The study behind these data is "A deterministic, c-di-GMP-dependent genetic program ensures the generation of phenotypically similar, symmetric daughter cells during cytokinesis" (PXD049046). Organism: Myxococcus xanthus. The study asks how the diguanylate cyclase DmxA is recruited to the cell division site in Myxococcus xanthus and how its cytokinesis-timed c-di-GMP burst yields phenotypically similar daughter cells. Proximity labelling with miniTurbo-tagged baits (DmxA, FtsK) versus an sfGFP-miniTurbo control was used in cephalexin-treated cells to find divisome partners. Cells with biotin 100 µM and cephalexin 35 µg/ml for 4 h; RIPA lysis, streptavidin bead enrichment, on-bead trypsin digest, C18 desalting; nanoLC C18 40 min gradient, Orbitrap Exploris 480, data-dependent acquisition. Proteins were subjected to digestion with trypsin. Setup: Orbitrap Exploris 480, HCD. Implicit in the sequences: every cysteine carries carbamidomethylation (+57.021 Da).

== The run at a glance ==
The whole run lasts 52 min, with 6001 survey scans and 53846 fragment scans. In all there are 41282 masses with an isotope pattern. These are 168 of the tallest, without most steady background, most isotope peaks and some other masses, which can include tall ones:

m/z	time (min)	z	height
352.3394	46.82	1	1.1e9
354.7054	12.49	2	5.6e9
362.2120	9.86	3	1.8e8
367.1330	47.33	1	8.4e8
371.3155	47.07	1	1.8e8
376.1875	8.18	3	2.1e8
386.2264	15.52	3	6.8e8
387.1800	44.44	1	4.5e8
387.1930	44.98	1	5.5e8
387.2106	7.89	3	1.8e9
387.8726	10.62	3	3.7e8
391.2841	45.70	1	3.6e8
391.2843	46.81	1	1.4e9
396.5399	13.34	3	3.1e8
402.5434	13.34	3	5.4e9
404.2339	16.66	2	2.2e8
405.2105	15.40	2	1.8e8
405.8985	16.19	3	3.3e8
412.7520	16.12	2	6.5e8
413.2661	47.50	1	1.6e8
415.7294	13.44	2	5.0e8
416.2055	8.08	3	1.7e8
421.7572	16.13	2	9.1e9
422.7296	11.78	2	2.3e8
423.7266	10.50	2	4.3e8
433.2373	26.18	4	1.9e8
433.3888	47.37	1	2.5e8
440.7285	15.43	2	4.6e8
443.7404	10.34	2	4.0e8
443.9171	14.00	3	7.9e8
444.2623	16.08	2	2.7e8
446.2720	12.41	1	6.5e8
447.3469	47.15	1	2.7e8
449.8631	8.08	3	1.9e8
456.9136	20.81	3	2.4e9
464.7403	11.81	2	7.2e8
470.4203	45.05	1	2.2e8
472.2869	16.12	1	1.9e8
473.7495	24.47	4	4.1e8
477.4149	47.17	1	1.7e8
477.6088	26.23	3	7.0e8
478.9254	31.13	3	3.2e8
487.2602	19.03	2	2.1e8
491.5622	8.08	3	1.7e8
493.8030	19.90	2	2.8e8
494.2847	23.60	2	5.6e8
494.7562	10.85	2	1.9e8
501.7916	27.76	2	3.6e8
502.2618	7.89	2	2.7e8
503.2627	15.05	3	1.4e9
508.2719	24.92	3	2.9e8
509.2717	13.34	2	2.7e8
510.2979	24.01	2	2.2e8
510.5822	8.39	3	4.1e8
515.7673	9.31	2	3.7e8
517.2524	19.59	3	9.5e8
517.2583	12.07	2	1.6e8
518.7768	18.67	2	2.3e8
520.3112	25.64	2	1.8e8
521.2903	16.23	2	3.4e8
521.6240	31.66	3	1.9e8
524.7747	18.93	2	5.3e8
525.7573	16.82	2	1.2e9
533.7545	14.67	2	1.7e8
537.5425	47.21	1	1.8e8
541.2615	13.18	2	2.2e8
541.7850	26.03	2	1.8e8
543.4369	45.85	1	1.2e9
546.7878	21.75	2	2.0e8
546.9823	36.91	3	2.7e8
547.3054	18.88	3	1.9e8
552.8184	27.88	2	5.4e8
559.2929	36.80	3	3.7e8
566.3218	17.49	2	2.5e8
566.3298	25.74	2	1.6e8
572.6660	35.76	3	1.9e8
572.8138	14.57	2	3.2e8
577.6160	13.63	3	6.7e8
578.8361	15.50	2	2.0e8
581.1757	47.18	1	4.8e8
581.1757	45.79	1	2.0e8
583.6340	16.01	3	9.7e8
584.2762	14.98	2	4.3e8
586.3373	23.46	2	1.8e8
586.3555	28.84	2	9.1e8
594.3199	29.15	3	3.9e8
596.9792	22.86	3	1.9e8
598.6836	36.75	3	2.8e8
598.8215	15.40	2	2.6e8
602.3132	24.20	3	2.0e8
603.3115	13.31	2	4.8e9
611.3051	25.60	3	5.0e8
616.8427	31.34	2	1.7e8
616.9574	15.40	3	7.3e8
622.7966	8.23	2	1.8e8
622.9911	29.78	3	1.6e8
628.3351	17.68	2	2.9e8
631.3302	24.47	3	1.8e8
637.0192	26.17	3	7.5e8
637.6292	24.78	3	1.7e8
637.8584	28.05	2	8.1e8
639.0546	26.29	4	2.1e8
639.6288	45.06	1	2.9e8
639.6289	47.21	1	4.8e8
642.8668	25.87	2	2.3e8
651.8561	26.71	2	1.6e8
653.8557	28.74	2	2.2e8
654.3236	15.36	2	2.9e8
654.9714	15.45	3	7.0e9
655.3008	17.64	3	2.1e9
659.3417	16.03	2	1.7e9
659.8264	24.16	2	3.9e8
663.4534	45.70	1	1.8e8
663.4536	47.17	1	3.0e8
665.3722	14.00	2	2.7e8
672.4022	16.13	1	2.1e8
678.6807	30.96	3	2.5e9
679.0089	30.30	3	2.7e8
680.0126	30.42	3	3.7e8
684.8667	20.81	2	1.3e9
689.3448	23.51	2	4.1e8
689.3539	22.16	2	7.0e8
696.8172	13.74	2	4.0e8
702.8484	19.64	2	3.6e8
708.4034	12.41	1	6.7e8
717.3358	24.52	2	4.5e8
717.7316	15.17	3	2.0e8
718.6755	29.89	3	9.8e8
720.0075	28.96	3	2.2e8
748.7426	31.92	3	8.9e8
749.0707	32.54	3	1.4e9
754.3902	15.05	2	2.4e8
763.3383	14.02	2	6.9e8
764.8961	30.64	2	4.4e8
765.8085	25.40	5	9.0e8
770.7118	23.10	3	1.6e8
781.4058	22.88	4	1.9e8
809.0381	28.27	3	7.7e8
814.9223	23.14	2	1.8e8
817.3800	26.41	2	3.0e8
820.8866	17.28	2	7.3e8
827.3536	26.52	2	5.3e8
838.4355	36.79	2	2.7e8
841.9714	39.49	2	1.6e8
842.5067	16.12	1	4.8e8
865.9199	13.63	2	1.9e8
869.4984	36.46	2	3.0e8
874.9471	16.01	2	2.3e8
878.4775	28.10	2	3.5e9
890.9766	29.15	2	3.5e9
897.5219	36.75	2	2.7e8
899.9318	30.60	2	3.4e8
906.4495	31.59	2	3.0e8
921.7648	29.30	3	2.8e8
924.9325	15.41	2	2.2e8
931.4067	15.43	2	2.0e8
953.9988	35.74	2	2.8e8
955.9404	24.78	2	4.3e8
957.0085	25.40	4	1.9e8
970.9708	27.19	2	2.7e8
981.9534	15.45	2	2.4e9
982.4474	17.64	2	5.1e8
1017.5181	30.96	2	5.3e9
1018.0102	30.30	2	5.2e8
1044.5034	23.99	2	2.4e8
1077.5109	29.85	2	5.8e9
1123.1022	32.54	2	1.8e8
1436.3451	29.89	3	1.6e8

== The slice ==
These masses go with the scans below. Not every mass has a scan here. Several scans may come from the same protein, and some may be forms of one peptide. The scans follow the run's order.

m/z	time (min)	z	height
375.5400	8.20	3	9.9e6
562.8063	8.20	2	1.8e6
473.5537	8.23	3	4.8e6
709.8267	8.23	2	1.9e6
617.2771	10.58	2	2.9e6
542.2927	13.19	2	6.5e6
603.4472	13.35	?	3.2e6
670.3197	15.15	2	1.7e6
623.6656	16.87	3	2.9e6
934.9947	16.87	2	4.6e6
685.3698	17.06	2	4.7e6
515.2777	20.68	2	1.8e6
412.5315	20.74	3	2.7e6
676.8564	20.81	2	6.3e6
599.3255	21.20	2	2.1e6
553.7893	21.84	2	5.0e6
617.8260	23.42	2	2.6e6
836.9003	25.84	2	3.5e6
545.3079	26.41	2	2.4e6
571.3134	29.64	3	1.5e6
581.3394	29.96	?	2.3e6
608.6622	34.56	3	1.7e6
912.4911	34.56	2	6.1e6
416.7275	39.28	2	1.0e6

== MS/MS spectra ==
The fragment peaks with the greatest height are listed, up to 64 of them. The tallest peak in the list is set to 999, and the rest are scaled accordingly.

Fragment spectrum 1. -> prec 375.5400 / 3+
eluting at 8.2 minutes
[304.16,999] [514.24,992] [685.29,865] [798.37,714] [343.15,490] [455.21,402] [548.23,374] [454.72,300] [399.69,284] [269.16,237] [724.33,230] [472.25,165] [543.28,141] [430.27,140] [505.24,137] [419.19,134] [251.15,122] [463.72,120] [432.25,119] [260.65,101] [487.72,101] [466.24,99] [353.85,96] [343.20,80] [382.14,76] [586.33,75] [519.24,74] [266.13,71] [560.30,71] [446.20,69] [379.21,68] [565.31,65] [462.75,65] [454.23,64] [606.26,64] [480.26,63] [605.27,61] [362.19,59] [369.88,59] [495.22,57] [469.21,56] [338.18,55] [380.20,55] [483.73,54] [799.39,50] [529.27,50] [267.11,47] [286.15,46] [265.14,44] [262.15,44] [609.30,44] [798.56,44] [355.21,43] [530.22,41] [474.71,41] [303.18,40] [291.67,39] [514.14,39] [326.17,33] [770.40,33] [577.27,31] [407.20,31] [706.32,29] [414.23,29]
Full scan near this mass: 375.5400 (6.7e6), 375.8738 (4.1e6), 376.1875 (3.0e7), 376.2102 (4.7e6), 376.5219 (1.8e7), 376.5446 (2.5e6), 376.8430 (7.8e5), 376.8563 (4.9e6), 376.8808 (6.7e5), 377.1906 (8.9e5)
Peptide: SLHQVQSTPK - 0.90
Annotated peaks:
543.28: y5-NH3
432.25: y4
466.24: b4
560.30: y5
565.31: b5
462.75: y8++
454.23: y8-NH3++
338.18: b3
770.40: y7-NH3
Probably mixed in: VTQLHEDER, 3+, precursor 376.19. Ions: y2 304.16, y3 419.19, y4 548.23, y5 685.29, y6 798.37

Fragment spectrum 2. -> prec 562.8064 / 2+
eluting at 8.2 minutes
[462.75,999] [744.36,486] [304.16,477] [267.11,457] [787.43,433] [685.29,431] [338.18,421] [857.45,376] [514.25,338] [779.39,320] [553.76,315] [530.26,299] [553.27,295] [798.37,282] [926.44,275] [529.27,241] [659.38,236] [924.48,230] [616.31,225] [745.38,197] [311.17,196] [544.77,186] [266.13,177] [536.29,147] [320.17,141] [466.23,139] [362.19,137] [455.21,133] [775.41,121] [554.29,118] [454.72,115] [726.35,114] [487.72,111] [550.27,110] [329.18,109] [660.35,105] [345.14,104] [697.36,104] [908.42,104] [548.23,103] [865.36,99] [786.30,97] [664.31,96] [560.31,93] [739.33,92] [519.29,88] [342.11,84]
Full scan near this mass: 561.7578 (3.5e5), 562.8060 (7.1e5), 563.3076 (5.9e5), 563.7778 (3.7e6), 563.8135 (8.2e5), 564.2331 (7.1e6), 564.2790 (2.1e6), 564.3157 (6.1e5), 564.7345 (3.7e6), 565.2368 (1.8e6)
Same neutral mass as scan 1, at another charge and at about the same time. Shared peaks include that scan's b3, y5 and y8++.
Peptide: SLHQVQSTPK - 0.99
Annotated peaks:
462.75: y8++
787.43: y7
338.18: b3
659.38: y6
924.48: y8
320.17: b3-H2O
554.29: p-NH3++
560.31: y5
519.29: y9++
Probably mixed in: VTQLHEDER, 2+, precursor 563.78. Ions: y2 304.16, b3 329.18, y4 548.23, y6 798.37, y7 926.44

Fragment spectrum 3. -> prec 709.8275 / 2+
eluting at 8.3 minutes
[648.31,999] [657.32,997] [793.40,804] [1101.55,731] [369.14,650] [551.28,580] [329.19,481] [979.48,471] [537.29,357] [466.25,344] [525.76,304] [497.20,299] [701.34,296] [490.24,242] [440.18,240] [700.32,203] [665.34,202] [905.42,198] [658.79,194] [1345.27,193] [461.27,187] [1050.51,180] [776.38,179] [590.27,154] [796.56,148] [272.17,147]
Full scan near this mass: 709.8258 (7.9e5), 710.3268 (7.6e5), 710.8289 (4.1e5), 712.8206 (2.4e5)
Peptide: (pyro)-QQEAGEGAQAHGPR - 0.90
Annotated peaks:
648.31: y6-NH3
793.40: y8
369.14: b3
329.19: y3
979.48: y10
537.29: y5
466.25: y4
525.76: y11++
497.20: b5
490.24: y10++
440.18: b4
665.34: y6
905.42: y9-NH3
1050.51: y11
776.38: y8-NH3
590.27: y12++
272.17: y2

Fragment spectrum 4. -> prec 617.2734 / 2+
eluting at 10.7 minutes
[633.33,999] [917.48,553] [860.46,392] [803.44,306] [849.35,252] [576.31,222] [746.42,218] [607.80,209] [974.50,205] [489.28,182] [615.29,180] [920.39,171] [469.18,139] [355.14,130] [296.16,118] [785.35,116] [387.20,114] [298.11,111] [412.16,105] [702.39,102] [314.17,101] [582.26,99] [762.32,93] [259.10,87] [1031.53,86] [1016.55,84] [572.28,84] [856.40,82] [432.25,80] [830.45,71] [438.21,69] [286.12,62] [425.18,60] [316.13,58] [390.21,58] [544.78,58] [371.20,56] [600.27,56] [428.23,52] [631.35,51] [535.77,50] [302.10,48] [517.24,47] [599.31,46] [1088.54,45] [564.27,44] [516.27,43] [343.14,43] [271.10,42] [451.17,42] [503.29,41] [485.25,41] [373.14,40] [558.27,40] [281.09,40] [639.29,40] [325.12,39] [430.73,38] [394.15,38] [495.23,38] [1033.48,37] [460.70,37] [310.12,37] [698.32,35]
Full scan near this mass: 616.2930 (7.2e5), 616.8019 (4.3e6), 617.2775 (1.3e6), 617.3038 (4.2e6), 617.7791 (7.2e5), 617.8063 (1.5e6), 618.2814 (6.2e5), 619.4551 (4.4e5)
Peptide: no peptide assigned
Several fragments fit a peptide of similar m/z: EALASM(ox)GGNPDR, 2+, precursor 617.28. Ions: b3 314.17, y3 387.20, y5 558.27, y6 615.29, y7 762.32, y8 849.35, y9 920.39

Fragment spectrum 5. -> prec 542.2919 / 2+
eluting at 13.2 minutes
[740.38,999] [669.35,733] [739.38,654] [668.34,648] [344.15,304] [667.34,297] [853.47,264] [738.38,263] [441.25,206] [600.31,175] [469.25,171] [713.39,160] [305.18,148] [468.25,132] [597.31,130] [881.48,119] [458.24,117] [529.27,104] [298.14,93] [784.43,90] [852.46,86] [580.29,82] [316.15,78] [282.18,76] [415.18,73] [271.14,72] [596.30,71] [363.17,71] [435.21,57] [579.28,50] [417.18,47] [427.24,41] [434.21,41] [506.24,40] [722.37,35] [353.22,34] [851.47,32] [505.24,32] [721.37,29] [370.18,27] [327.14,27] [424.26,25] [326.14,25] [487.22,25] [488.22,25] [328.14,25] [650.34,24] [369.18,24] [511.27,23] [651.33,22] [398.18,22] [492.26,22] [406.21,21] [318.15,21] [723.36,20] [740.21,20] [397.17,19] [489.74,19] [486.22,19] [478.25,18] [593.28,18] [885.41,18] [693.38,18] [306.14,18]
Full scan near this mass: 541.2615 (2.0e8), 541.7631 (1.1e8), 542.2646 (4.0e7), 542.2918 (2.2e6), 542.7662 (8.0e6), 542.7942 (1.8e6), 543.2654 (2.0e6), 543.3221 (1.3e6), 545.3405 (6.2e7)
Peptide: TTPALAAPEGR - 0.90
Annotated peaks:
441.25: y9++
600.31: y6
713.39: y7
881.48: y9
458.24: y4
529.27: y5
784.43: y8
Probably mixed in: DDLAAQYASK, 2+, precursor 541.26. Ions: y3 305.18, b3 344.15, b4 415.18, y4 468.25, y5 596.30, y6 667.34, y7 738.38, y8 851.47

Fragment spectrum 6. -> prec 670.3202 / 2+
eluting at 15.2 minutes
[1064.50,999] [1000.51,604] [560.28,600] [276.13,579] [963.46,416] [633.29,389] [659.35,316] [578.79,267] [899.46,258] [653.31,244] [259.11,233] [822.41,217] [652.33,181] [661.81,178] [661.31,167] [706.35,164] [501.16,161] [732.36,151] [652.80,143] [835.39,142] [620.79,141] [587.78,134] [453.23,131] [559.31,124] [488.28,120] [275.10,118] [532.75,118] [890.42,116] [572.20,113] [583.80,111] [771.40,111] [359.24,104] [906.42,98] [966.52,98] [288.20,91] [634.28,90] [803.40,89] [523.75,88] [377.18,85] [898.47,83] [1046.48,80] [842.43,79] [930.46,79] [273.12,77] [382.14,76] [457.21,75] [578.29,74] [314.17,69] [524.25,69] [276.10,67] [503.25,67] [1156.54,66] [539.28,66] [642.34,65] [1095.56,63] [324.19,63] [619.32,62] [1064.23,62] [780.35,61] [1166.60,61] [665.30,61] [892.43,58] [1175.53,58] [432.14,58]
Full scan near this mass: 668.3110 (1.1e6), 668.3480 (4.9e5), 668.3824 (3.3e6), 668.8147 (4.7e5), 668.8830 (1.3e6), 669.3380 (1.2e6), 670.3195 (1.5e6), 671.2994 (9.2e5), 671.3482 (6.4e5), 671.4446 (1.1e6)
Peptide: FQTGAEM(ox)AEALR - 0.99
Annotated peaks:
1064.50: y10
1000.51: y10-CH4SO
276.13: b2
963.46: y9
259.11: b2-NH3
661.81: p-NH3++
661.31: p-H2O++
706.35: y6
835.39: y7
587.78: y11-H2O++
559.31: y5
488.28: y4
532.75: y10++
771.40: y7-CH4SO
359.24: y3
906.42: y8
288.20: y2
634.28: b6
523.75: y10-H2O++
377.18: b3
1046.48: y10-H2O
842.43: y8-CH4SO
314.17: int EAL
1175.53: y11-NH3

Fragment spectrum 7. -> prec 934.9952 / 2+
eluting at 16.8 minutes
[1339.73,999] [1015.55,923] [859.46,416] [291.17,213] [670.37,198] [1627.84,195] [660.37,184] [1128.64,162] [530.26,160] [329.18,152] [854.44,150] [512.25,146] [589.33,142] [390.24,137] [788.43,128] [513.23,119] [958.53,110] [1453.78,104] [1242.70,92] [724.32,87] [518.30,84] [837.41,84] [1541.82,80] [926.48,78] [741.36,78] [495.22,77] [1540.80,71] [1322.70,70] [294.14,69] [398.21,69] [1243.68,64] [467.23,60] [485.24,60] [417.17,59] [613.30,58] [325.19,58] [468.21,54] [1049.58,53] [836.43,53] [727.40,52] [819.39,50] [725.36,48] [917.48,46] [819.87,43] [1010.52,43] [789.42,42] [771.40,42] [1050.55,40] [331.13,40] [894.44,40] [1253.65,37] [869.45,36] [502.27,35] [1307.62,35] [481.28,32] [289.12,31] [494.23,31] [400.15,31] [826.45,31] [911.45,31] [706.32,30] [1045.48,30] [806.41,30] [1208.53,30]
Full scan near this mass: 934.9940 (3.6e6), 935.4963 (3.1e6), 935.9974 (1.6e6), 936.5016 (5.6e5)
Peptide: IQSSNPNIGVAQAAQVGSK - 0.99
Annotated peaks:
1339.73: y14
1015.55: y11
859.46: y9
291.17: y3
670.37: y14++
1627.84: y17
660.37: y7
1128.64: y12
530.26: b5
329.18: b3
854.44: b8
512.25: b5-H2O
589.33: y6
390.24: y4
788.43: y8
513.23: b5-NH3
958.53: y10
1453.78: y15
724.32: b7-NH3
518.30: y5
837.41: b8-NH3
926.48: p-NH3++
741.36: b7
1540.80: y16
1322.70: y14-NH3
398.21: b4-H2O
417.17: int QSSN
325.19: int PNI
836.43: b8-H2O
727.40: y15++
1010.52: b10
771.40: y8-NH3
869.45: y18-H2O++
502.27: a5
481.28: int PNIGV
289.12: int SSN
911.45: b9

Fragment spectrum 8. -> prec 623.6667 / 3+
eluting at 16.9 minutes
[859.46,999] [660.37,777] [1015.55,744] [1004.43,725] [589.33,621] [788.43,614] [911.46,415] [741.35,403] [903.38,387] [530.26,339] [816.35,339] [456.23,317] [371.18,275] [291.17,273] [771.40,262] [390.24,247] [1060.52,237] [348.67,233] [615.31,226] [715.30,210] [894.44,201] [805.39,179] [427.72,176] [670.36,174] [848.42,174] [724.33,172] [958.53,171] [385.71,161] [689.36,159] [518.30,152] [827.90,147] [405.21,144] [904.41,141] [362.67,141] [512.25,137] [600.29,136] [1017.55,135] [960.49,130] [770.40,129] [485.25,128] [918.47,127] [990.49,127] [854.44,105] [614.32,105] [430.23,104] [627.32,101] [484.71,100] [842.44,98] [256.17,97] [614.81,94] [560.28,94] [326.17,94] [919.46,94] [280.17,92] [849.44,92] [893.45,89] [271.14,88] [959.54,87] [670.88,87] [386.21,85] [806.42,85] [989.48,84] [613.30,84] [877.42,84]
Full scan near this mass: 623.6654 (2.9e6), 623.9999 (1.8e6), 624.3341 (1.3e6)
The same neutral mass as scan 7, in a different charge state and at about the same time. Recurring here: that scan's y4, y5, y6, y7, y8, y9, y10 and y11.
Peptide: IQSSNPNIGVAQAAQVGSK - 0.99
Annotated peaks:
859.46: y9
660.37: y7
1015.55: y11
589.33: y6
788.43: y8
911.46: b9
741.35: b7
530.26: b5
291.17: y3
771.40: y8-NH3
390.24: y4
894.44: b9-NH3
724.33: b7-NH3
958.53: y10
385.71: y8-H2O++
518.30: y5
512.25: b5-H2O
854.44: b8
430.23: y9++
627.32: b6
842.44: y9-NH3
893.45: b9-H2O
271.14: int AQA

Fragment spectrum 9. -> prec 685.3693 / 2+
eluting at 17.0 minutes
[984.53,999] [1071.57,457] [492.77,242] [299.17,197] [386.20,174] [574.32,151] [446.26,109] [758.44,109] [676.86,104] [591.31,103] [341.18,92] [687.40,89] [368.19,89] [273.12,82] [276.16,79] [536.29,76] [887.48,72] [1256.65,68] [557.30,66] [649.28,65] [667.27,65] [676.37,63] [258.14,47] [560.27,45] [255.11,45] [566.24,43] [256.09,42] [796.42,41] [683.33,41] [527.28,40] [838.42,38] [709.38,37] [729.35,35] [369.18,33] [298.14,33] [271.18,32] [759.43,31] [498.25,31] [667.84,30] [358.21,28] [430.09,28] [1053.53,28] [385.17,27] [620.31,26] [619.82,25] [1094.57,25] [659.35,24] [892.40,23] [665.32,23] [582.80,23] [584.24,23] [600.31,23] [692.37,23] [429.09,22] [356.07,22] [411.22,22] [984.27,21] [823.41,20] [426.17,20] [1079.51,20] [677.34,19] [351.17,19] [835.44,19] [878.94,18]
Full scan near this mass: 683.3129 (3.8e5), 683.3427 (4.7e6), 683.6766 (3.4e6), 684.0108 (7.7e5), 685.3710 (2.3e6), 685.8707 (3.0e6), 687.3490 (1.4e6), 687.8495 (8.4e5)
Peptide: LGQSPEAIQGIEK - 0.99
Annotated peaks:
984.53: y9
1071.57: y10
492.77: y9++
299.17: b3
386.20: b4
574.32: y5
446.26: y4
758.44: y7
676.86: p-NH3++
591.31: y11-H2O++
687.40: y6
368.19: b4-H2O
273.12: int GQS
276.16: y2
536.29: y10++
887.48: y8
1256.65: y12
557.30: y5-NH3
258.14: y2-H2O
255.11: int GQS-H2O
796.42: b8
683.33: b7
527.28: y10-H2O++
369.18: b4-NH3
298.14: int PEA
271.18: a3
358.21: a4
385.17: int SPEA
620.31: y12-NH3++
619.82: y12-H2O++
665.32: b7-H2O
600.31: y11++
411.22: int PEAI

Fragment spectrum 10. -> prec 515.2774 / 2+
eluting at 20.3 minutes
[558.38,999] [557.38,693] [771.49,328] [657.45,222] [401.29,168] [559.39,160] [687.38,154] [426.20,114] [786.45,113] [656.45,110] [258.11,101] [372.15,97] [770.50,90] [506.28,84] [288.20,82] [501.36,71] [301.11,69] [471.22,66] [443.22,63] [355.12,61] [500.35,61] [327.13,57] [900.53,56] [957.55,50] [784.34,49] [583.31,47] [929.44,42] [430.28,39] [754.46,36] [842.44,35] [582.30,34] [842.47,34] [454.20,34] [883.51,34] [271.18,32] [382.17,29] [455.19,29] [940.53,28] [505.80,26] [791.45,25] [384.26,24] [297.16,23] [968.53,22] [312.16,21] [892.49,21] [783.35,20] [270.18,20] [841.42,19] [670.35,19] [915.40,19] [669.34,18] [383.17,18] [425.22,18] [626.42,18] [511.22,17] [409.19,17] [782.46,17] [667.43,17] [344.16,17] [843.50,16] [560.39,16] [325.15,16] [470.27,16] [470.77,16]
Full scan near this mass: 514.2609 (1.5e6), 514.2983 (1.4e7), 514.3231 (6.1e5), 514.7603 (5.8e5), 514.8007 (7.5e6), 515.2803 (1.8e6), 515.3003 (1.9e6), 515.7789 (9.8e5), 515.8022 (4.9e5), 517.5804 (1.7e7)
Peptide: GWVQEAALR - 0.65 or something unlisted - 0.35
Annotated peaks:
687.38: y6
786.45: y7
506.28: p-H2O++
288.20: y2
430.28: y4
271.18: y2-NH3
670.35: y6-NH3
Probably mixed in: AGENVGVLLR, 2+, precursor 514.30. Ions: b3 258.11, y3 401.29, y4 500.35, y5 557.38, y6 656.45

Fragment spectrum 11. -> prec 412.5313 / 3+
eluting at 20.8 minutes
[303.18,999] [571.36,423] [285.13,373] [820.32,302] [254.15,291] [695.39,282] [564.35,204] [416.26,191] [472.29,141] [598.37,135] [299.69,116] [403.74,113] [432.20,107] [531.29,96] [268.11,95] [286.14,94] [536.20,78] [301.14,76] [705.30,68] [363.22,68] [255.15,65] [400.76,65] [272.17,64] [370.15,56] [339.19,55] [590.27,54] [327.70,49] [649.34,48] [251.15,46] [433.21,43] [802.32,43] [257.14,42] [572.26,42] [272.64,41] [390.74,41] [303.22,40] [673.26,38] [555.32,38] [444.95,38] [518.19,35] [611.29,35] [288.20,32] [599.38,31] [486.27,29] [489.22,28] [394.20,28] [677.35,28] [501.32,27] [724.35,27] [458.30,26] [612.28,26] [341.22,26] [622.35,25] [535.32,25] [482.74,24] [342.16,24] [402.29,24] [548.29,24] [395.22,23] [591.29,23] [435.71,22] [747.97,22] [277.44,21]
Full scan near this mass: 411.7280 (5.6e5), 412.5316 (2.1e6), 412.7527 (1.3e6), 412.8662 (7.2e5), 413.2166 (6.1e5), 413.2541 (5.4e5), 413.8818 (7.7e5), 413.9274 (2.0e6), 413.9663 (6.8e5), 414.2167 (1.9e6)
Peptide: FHFGTDDLAGR - 0.99
Annotated peaks:
303.18: y3
285.13: b2
820.32: b7
416.26: y4
432.20: b3
531.29: y5
705.30: b6
590.27: b5
802.32: b7-H2O
257.14: a2
572.26: b5-H2O
489.22: b4
342.16: int HFG

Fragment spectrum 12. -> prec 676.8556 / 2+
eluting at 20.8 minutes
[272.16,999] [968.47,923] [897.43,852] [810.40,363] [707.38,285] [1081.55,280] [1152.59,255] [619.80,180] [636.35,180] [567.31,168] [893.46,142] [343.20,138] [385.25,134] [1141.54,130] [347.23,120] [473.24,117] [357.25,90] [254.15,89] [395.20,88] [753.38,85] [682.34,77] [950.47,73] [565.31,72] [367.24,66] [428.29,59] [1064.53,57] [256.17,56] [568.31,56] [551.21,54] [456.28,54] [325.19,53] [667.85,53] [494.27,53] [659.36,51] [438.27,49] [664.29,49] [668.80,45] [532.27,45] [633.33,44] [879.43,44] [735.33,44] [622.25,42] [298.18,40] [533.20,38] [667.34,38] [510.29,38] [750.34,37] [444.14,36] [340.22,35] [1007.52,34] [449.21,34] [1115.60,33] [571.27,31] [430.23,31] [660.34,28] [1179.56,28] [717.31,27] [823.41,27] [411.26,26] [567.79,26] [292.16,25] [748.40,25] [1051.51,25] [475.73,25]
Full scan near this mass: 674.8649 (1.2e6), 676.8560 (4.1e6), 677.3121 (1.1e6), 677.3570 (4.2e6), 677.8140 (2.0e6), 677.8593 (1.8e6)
Peptide: SLALASGADGYISK - 0.99
Annotated peaks:
272.16: b3
968.47: y10
897.43: y9
810.40: y8
1081.55: y11
1152.59: y12
567.31: y5
343.20: int ALAS
385.25: b4
347.23: y3
357.25: a4
254.15: b3-H2O
753.38: y7
682.34: y6
950.47: y10-H2O
367.24: b4-H2O
428.29: a5
1064.53: y11-NH3
256.17: int ALA
456.28: b5
667.85: p-H2O++
438.27: b5-H2O
532.27: y11-H2O++
510.29: y4
449.21: y9++
567.79: y12-H2O++
475.73: y10-H2O++

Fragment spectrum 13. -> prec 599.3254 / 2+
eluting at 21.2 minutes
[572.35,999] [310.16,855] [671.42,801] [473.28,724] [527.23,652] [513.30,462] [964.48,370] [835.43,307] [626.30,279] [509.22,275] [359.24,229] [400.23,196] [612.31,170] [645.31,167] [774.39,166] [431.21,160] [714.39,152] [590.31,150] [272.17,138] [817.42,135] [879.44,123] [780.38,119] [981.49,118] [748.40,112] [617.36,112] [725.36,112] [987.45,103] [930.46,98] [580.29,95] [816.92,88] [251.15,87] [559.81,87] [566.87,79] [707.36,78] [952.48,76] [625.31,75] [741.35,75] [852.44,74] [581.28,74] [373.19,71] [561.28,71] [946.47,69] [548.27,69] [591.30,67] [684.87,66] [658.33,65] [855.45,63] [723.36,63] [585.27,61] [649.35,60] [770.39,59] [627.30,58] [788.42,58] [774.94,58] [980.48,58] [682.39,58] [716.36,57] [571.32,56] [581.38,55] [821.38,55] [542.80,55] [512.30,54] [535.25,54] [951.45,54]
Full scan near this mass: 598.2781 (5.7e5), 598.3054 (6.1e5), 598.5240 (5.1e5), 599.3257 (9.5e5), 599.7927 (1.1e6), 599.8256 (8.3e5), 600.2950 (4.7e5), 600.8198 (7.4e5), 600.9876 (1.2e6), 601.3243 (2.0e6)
Peptide: GDK(bio)VVNLAR - 0.90
Annotated peaks:
572.35: y5
671.42: y6
473.28: y4
527.23: b3
513.30: y7++
626.30: b4
509.22: b3-H2O
359.24: y3
725.36: b5
952.48: b7

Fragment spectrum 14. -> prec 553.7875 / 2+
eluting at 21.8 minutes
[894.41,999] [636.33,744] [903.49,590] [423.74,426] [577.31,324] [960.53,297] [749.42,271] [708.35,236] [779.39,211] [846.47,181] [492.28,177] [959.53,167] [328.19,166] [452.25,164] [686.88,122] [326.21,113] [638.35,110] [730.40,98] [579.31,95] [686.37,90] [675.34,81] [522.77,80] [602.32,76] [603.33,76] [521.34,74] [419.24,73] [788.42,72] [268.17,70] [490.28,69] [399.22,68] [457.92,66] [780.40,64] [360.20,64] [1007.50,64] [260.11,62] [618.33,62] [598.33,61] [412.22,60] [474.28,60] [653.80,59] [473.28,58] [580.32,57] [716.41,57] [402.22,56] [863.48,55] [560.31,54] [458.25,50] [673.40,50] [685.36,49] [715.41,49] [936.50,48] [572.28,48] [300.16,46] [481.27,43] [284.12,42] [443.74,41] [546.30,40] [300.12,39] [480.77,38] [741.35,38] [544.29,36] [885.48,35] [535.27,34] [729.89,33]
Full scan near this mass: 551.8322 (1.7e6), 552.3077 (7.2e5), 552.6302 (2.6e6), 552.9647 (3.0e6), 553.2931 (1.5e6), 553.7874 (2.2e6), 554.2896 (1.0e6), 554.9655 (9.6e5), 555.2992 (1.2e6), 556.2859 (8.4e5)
Peptide: VIDAMSAPFR - 0.99
Annotated peaks:
894.41: y8
577.31: y5
708.35: y6
779.39: y7
328.19: b3
419.24: y3
490.28: y4
399.22: b4
1007.50: y9
402.22: y3-NH3
300.16: int IDA
Probably mixed in: TPSPDAKPFIEIGQR, 3+, precursor 552.63. Ions: y3 360.20, y4 473.28, y5 602.32, y6 715.41, y8 959.53

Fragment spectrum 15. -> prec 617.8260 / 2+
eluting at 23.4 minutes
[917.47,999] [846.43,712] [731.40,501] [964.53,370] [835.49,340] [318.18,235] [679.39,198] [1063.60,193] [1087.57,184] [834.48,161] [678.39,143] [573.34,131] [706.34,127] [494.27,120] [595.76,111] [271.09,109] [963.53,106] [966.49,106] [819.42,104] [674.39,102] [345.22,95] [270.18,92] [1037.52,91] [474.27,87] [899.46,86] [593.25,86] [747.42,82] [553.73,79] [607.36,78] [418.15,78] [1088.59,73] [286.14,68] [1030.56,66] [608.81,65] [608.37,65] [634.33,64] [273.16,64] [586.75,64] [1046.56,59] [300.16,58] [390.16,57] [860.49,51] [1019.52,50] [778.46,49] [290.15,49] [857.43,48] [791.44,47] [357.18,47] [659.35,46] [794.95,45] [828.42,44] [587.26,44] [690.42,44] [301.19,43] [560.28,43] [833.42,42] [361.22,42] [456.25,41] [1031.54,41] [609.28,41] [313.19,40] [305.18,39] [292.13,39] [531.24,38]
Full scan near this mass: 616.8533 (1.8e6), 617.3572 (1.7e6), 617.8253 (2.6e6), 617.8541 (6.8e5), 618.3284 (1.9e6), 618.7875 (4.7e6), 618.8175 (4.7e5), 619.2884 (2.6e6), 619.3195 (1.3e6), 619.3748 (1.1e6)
Peptide: STGELLM(ox)LAQR - 0.90
Annotated peaks:
747.42: y6
608.81: p-H2O++
634.33: y5
1046.56: y9
860.49: y7
Probably mixed in: AVVEGVALGVYR, 2+, precursor 616.85. Ions: b3 270.18, y4 494.27, y5 607.36, y6 678.39, y8 834.48, y9 963.53

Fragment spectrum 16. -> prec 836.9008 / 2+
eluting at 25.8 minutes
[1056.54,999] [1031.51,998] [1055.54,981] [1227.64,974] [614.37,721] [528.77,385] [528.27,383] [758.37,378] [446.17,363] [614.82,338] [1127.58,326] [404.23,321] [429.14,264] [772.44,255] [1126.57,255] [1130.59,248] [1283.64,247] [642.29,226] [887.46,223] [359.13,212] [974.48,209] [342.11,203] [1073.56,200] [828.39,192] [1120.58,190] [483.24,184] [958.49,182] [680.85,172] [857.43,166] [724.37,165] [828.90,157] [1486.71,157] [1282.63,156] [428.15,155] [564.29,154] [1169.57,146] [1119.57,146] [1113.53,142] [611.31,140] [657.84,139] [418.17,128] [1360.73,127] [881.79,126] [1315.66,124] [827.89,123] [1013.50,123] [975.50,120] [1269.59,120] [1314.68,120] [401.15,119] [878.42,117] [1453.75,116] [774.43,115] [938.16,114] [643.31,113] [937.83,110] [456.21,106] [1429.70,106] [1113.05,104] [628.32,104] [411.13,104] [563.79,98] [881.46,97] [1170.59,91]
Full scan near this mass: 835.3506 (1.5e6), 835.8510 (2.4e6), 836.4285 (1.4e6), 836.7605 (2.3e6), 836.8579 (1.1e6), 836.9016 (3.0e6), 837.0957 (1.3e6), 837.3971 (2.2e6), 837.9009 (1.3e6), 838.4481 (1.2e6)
Peptide: WGDSPVGSDGTPLWAK - 0.99
Annotated peaks:
1031.51: y10
1227.64: y12
614.37: y5
446.17: b4
404.23: y3
772.44: y7
1130.59: y11
642.29: b6
887.46: y8
359.13: b3
828.39: p-NH3++
1486.71: y15
428.15: b4-H2O
657.84: y13++
418.17: a4
827.89: p-H2O++
1013.50: y10-H2O
1314.68: y13
456.21: int PVGSD
1429.70: y14
Probably mixed in: VALSGDLKDGYYVAPTVFQGHNR, 3+, precursor 836.43. Ions: y5 611.31, y6 758.37, y7 857.43, y8 958.49, y9 1055.54, b11 1119.57, y10 1126.57, b12 1282.63

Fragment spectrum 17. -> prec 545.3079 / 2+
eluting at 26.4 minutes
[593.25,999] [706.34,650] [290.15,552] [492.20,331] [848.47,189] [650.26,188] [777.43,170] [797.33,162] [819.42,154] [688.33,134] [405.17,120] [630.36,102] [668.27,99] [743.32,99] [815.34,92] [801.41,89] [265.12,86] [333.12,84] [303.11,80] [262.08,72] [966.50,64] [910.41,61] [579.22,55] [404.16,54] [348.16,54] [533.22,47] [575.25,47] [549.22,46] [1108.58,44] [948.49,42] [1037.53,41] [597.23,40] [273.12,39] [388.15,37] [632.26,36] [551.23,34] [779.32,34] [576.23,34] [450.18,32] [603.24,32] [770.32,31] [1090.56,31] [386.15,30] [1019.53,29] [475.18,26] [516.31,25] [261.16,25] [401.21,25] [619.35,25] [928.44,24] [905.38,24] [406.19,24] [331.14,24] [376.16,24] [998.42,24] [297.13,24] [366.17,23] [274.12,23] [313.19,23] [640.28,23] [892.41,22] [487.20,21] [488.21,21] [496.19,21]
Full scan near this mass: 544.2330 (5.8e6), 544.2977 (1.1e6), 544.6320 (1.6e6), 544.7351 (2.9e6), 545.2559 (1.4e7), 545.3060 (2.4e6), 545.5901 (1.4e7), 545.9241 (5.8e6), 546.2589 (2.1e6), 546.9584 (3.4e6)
Peptide: AGLAFNELVR - 0.65 or something unlisted - 0.35
Annotated peaks:
848.47: y7
777.43: y6
630.36: y5
516.31: y4
313.19: b4
Probably mixed in: TYTCAAFLLTSDDR, 3+, precursor 545.26. Ions: b2 265.12, y2 290.15, b3 366.17, y3 405.17, y4 492.20, y5 593.25, b5 597.23, b6 668.27, y6 706.34, b7 815.34, y7 819.42, y9 1037.53

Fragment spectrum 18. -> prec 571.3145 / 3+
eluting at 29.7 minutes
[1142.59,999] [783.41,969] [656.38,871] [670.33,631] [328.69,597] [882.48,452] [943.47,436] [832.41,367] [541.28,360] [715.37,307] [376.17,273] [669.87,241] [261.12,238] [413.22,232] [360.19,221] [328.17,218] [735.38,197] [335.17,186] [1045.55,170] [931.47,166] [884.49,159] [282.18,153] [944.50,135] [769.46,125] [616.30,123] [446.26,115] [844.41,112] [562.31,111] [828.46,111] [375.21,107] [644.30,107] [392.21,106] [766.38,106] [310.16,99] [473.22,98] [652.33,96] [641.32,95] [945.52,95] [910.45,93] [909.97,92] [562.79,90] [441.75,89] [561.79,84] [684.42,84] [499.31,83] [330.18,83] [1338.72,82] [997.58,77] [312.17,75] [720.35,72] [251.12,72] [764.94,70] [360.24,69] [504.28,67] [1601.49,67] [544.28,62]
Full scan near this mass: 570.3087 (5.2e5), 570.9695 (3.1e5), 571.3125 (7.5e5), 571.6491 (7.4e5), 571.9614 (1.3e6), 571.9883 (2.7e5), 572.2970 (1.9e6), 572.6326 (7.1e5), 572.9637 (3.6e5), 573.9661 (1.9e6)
Peptide: VKSEDGVLDLPLAMPK - 0.90
Annotated peaks:
783.41: b15++
656.38: y6
328.69: y6++
943.47: b9
715.37: b7
884.49: y8
282.18: int PLA
769.46: y7
616.30: b6
828.46: b8
375.21: y3
997.58: y9
Probably mixed in: PFMPVPYVIEQTHR, 3+, precursor 571.96. Ions: b3 376.17, y3 413.22, b4 473.22, y4 541.28, y5 670.33, b7 832.41, y7 882.48, b8 931.47, y8 1045.55, y9 1142.59, y11 1338.72

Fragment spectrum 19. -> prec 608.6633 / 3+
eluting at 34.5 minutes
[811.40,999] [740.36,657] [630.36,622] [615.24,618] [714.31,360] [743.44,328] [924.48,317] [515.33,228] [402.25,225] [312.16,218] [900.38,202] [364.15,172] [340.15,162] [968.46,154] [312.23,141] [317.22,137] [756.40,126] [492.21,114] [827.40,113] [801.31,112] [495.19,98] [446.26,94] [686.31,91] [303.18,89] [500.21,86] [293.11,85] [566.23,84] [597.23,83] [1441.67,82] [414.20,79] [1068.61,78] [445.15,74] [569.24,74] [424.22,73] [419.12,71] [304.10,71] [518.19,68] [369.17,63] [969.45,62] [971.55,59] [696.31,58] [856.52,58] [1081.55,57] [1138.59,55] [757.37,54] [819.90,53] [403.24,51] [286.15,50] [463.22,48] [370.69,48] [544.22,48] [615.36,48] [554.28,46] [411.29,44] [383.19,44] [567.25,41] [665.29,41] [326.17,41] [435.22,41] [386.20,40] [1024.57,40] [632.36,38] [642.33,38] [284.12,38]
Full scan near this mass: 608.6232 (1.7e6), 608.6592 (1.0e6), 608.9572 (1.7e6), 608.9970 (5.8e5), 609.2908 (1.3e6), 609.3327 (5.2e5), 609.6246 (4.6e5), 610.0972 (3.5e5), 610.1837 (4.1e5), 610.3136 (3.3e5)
Peptide: VLVVDDDPDLLDLVQR - 0.99
Annotated peaks:
630.36: y5
743.44: y6
515.33: y4
402.25: y3
968.46: b9
312.23: b3
303.18: y2
1068.61: y9
445.15: int VDDD
971.55: y8
856.52: y7
1081.55: b10
286.15: y2-NH3
411.29: b4
326.17: int PDL
Probably mixed in: GEPVDGMDVLAMYEAVK, 3+, precursor 608.62. Ions: b3 284.12, y3 317.22, b4 383.19, y4 446.26, y6 740.36, b8 801.31, y7 811.40, b9 900.38, y8 924.48, y10 1138.59, y13 1441.67

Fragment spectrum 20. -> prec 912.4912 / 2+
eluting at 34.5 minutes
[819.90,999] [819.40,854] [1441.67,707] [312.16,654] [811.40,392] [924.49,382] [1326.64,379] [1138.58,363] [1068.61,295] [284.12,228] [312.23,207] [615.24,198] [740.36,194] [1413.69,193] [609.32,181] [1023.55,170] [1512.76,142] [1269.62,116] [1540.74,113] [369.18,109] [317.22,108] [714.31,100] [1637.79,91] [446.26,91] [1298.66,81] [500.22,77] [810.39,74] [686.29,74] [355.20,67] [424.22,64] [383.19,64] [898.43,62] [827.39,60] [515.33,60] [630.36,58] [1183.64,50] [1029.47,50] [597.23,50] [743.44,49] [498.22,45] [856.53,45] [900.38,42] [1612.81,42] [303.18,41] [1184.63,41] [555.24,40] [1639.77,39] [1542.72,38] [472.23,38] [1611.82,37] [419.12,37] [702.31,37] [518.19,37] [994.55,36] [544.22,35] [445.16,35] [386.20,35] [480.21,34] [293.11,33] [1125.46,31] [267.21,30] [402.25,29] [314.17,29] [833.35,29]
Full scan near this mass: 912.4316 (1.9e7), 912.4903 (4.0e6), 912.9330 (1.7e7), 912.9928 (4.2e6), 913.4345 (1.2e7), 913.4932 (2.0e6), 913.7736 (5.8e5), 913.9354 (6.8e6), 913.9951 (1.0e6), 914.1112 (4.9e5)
The same neutral mass as scan 19, at another charge and at about the same time. Shared peaks include scan 19's b3, y2, y3, y4, y5, y6, y7 and y9.
Peptide: VLVVDDDPDLLDLVQR - 0.90
Annotated peaks:
1068.61: y9
312.23: b3
1413.69: y12
1512.76: y13
1298.66: y11
515.33: y4
630.36: y5
1183.64: y10
743.44: y6
856.53: y7
303.18: y2
1611.82: y14
402.25: y3
Probably mixed in: GEPVDGMDVLAMYEAVK, 2+, precursor 912.43. Ions: b3 284.12, y3 317.22, b4 383.19, y4 446.26, b5 498.22, b6 555.24, y5 609.32, b7 686.29, y6 740.36, y7 811.40, b9 900.38, y8 924.49, y9 1023.55, y10 1138.58, y11 1269.62, y12 1326.64, y13 1441.67, y14 1540.74, y15 1637.79

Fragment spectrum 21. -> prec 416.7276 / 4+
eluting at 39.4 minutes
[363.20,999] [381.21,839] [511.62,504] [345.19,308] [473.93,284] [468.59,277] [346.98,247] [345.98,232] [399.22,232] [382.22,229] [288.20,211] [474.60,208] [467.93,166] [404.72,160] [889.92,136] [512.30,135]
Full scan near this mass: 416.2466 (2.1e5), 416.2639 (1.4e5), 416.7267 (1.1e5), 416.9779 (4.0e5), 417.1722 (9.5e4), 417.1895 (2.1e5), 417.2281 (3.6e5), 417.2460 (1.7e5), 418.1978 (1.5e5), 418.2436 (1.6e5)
Peptide: no confident match

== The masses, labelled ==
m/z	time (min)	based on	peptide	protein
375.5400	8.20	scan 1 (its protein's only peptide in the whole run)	SLHQVQSTPK	Heme exporter protein C (A0AAE6KSM4) (rests on one peptide)
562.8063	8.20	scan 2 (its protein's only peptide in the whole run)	SLHQVQSTPK	Heme exporter protein C (A0AAE6KSM4) (rests on one peptide)
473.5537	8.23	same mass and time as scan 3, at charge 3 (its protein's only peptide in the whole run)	(pyro)-QQEAGEGAQAHGPR	Drug resistance transporter, Bcr/CflA family (Q1CVH5) (rests on one peptide)
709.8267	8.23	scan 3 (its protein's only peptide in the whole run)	(pyro)-QQEAGEGAQAHGPR	Drug resistance transporter, Bcr/CflA family (Q1CVH5) (rests on one peptide)
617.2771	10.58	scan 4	unassigned	-
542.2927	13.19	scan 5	TTPALAAPEGR	Methyl-accepting chemotaxis protein (MCP) signaling domain (Q1D6S3)
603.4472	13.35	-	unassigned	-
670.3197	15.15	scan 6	FQTGAEM(ox)AEALR	Serine/threonine protein kinase (Q1CVU5)
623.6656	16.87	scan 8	IQSSNPNIGVAQAAQVGSK	Methyl-accepting chemotaxis protein (MCP) signaling domain (Q1D6S3)
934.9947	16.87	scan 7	IQSSNPNIGVAQAAQVGSK	Methyl-accepting chemotaxis protein (MCP) signaling domain (Q1D6S3)
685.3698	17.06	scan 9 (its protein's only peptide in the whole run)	LGQSPEAIQGIEK	DoxX family protein (A0AAE6KUI3) (rests on one peptide)
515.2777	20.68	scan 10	GWVQEAALR (uncertain)	hutU, if the peptide is right
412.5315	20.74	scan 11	FHFGTDDLAGR	hutU
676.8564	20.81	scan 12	SLALASGADGYISK	Response regulator (Q4VPT2)
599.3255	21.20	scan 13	GDK(bio)VVNLAR	Response regulator (Q4VPT2)
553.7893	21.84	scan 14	VIDAMSAPFR	apt
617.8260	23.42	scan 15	STGELLM(ox)LAQR	Serine/threonine protein kinase (Q1CVU5)
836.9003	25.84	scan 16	WGDSPVGSDGTPLWAK	Methyl-accepting chemotaxis protein (MCP) signaling domain (Q1D6S3)
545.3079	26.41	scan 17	AGLAFNELVR (uncertain)	hutU, if the peptide is right
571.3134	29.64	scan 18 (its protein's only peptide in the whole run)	VKSEDGVLDLPLAMPK	Ohr subfamily peroxiredoxin (A0AAE6FVK1) (rests on one peptide)
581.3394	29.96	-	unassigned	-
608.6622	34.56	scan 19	VLVVDDDPDLLDLVQR	Response regulator (Q4VPT2)
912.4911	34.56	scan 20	VLVVDDDPDLLDLVQR	Response regulator (Q4VPT2)
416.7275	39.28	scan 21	unassigned	-

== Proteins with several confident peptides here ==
- Scans 5, 7, 8 and 16: 3 peptides of Methyl-accepting chemotaxis protein (MCP) signaling domain (MXAN_3453, Q1D6S3). These scans cover residues 77-92, 102-112 and 189-207 of its 737 residues.
- Scans 6 and 15: 2 peptides of Serine/threonine protein kinase (MXAN_7371, Q1CVU5). These scans cover residues 39-49 and 311-322 of its 458 residues.
- Scans 12, 13, 19 and 20: 3 peptides of Response regulator (Q4VPT2). These scans cover residues 8-23, 64-72 and 94-107 of its 136 residues.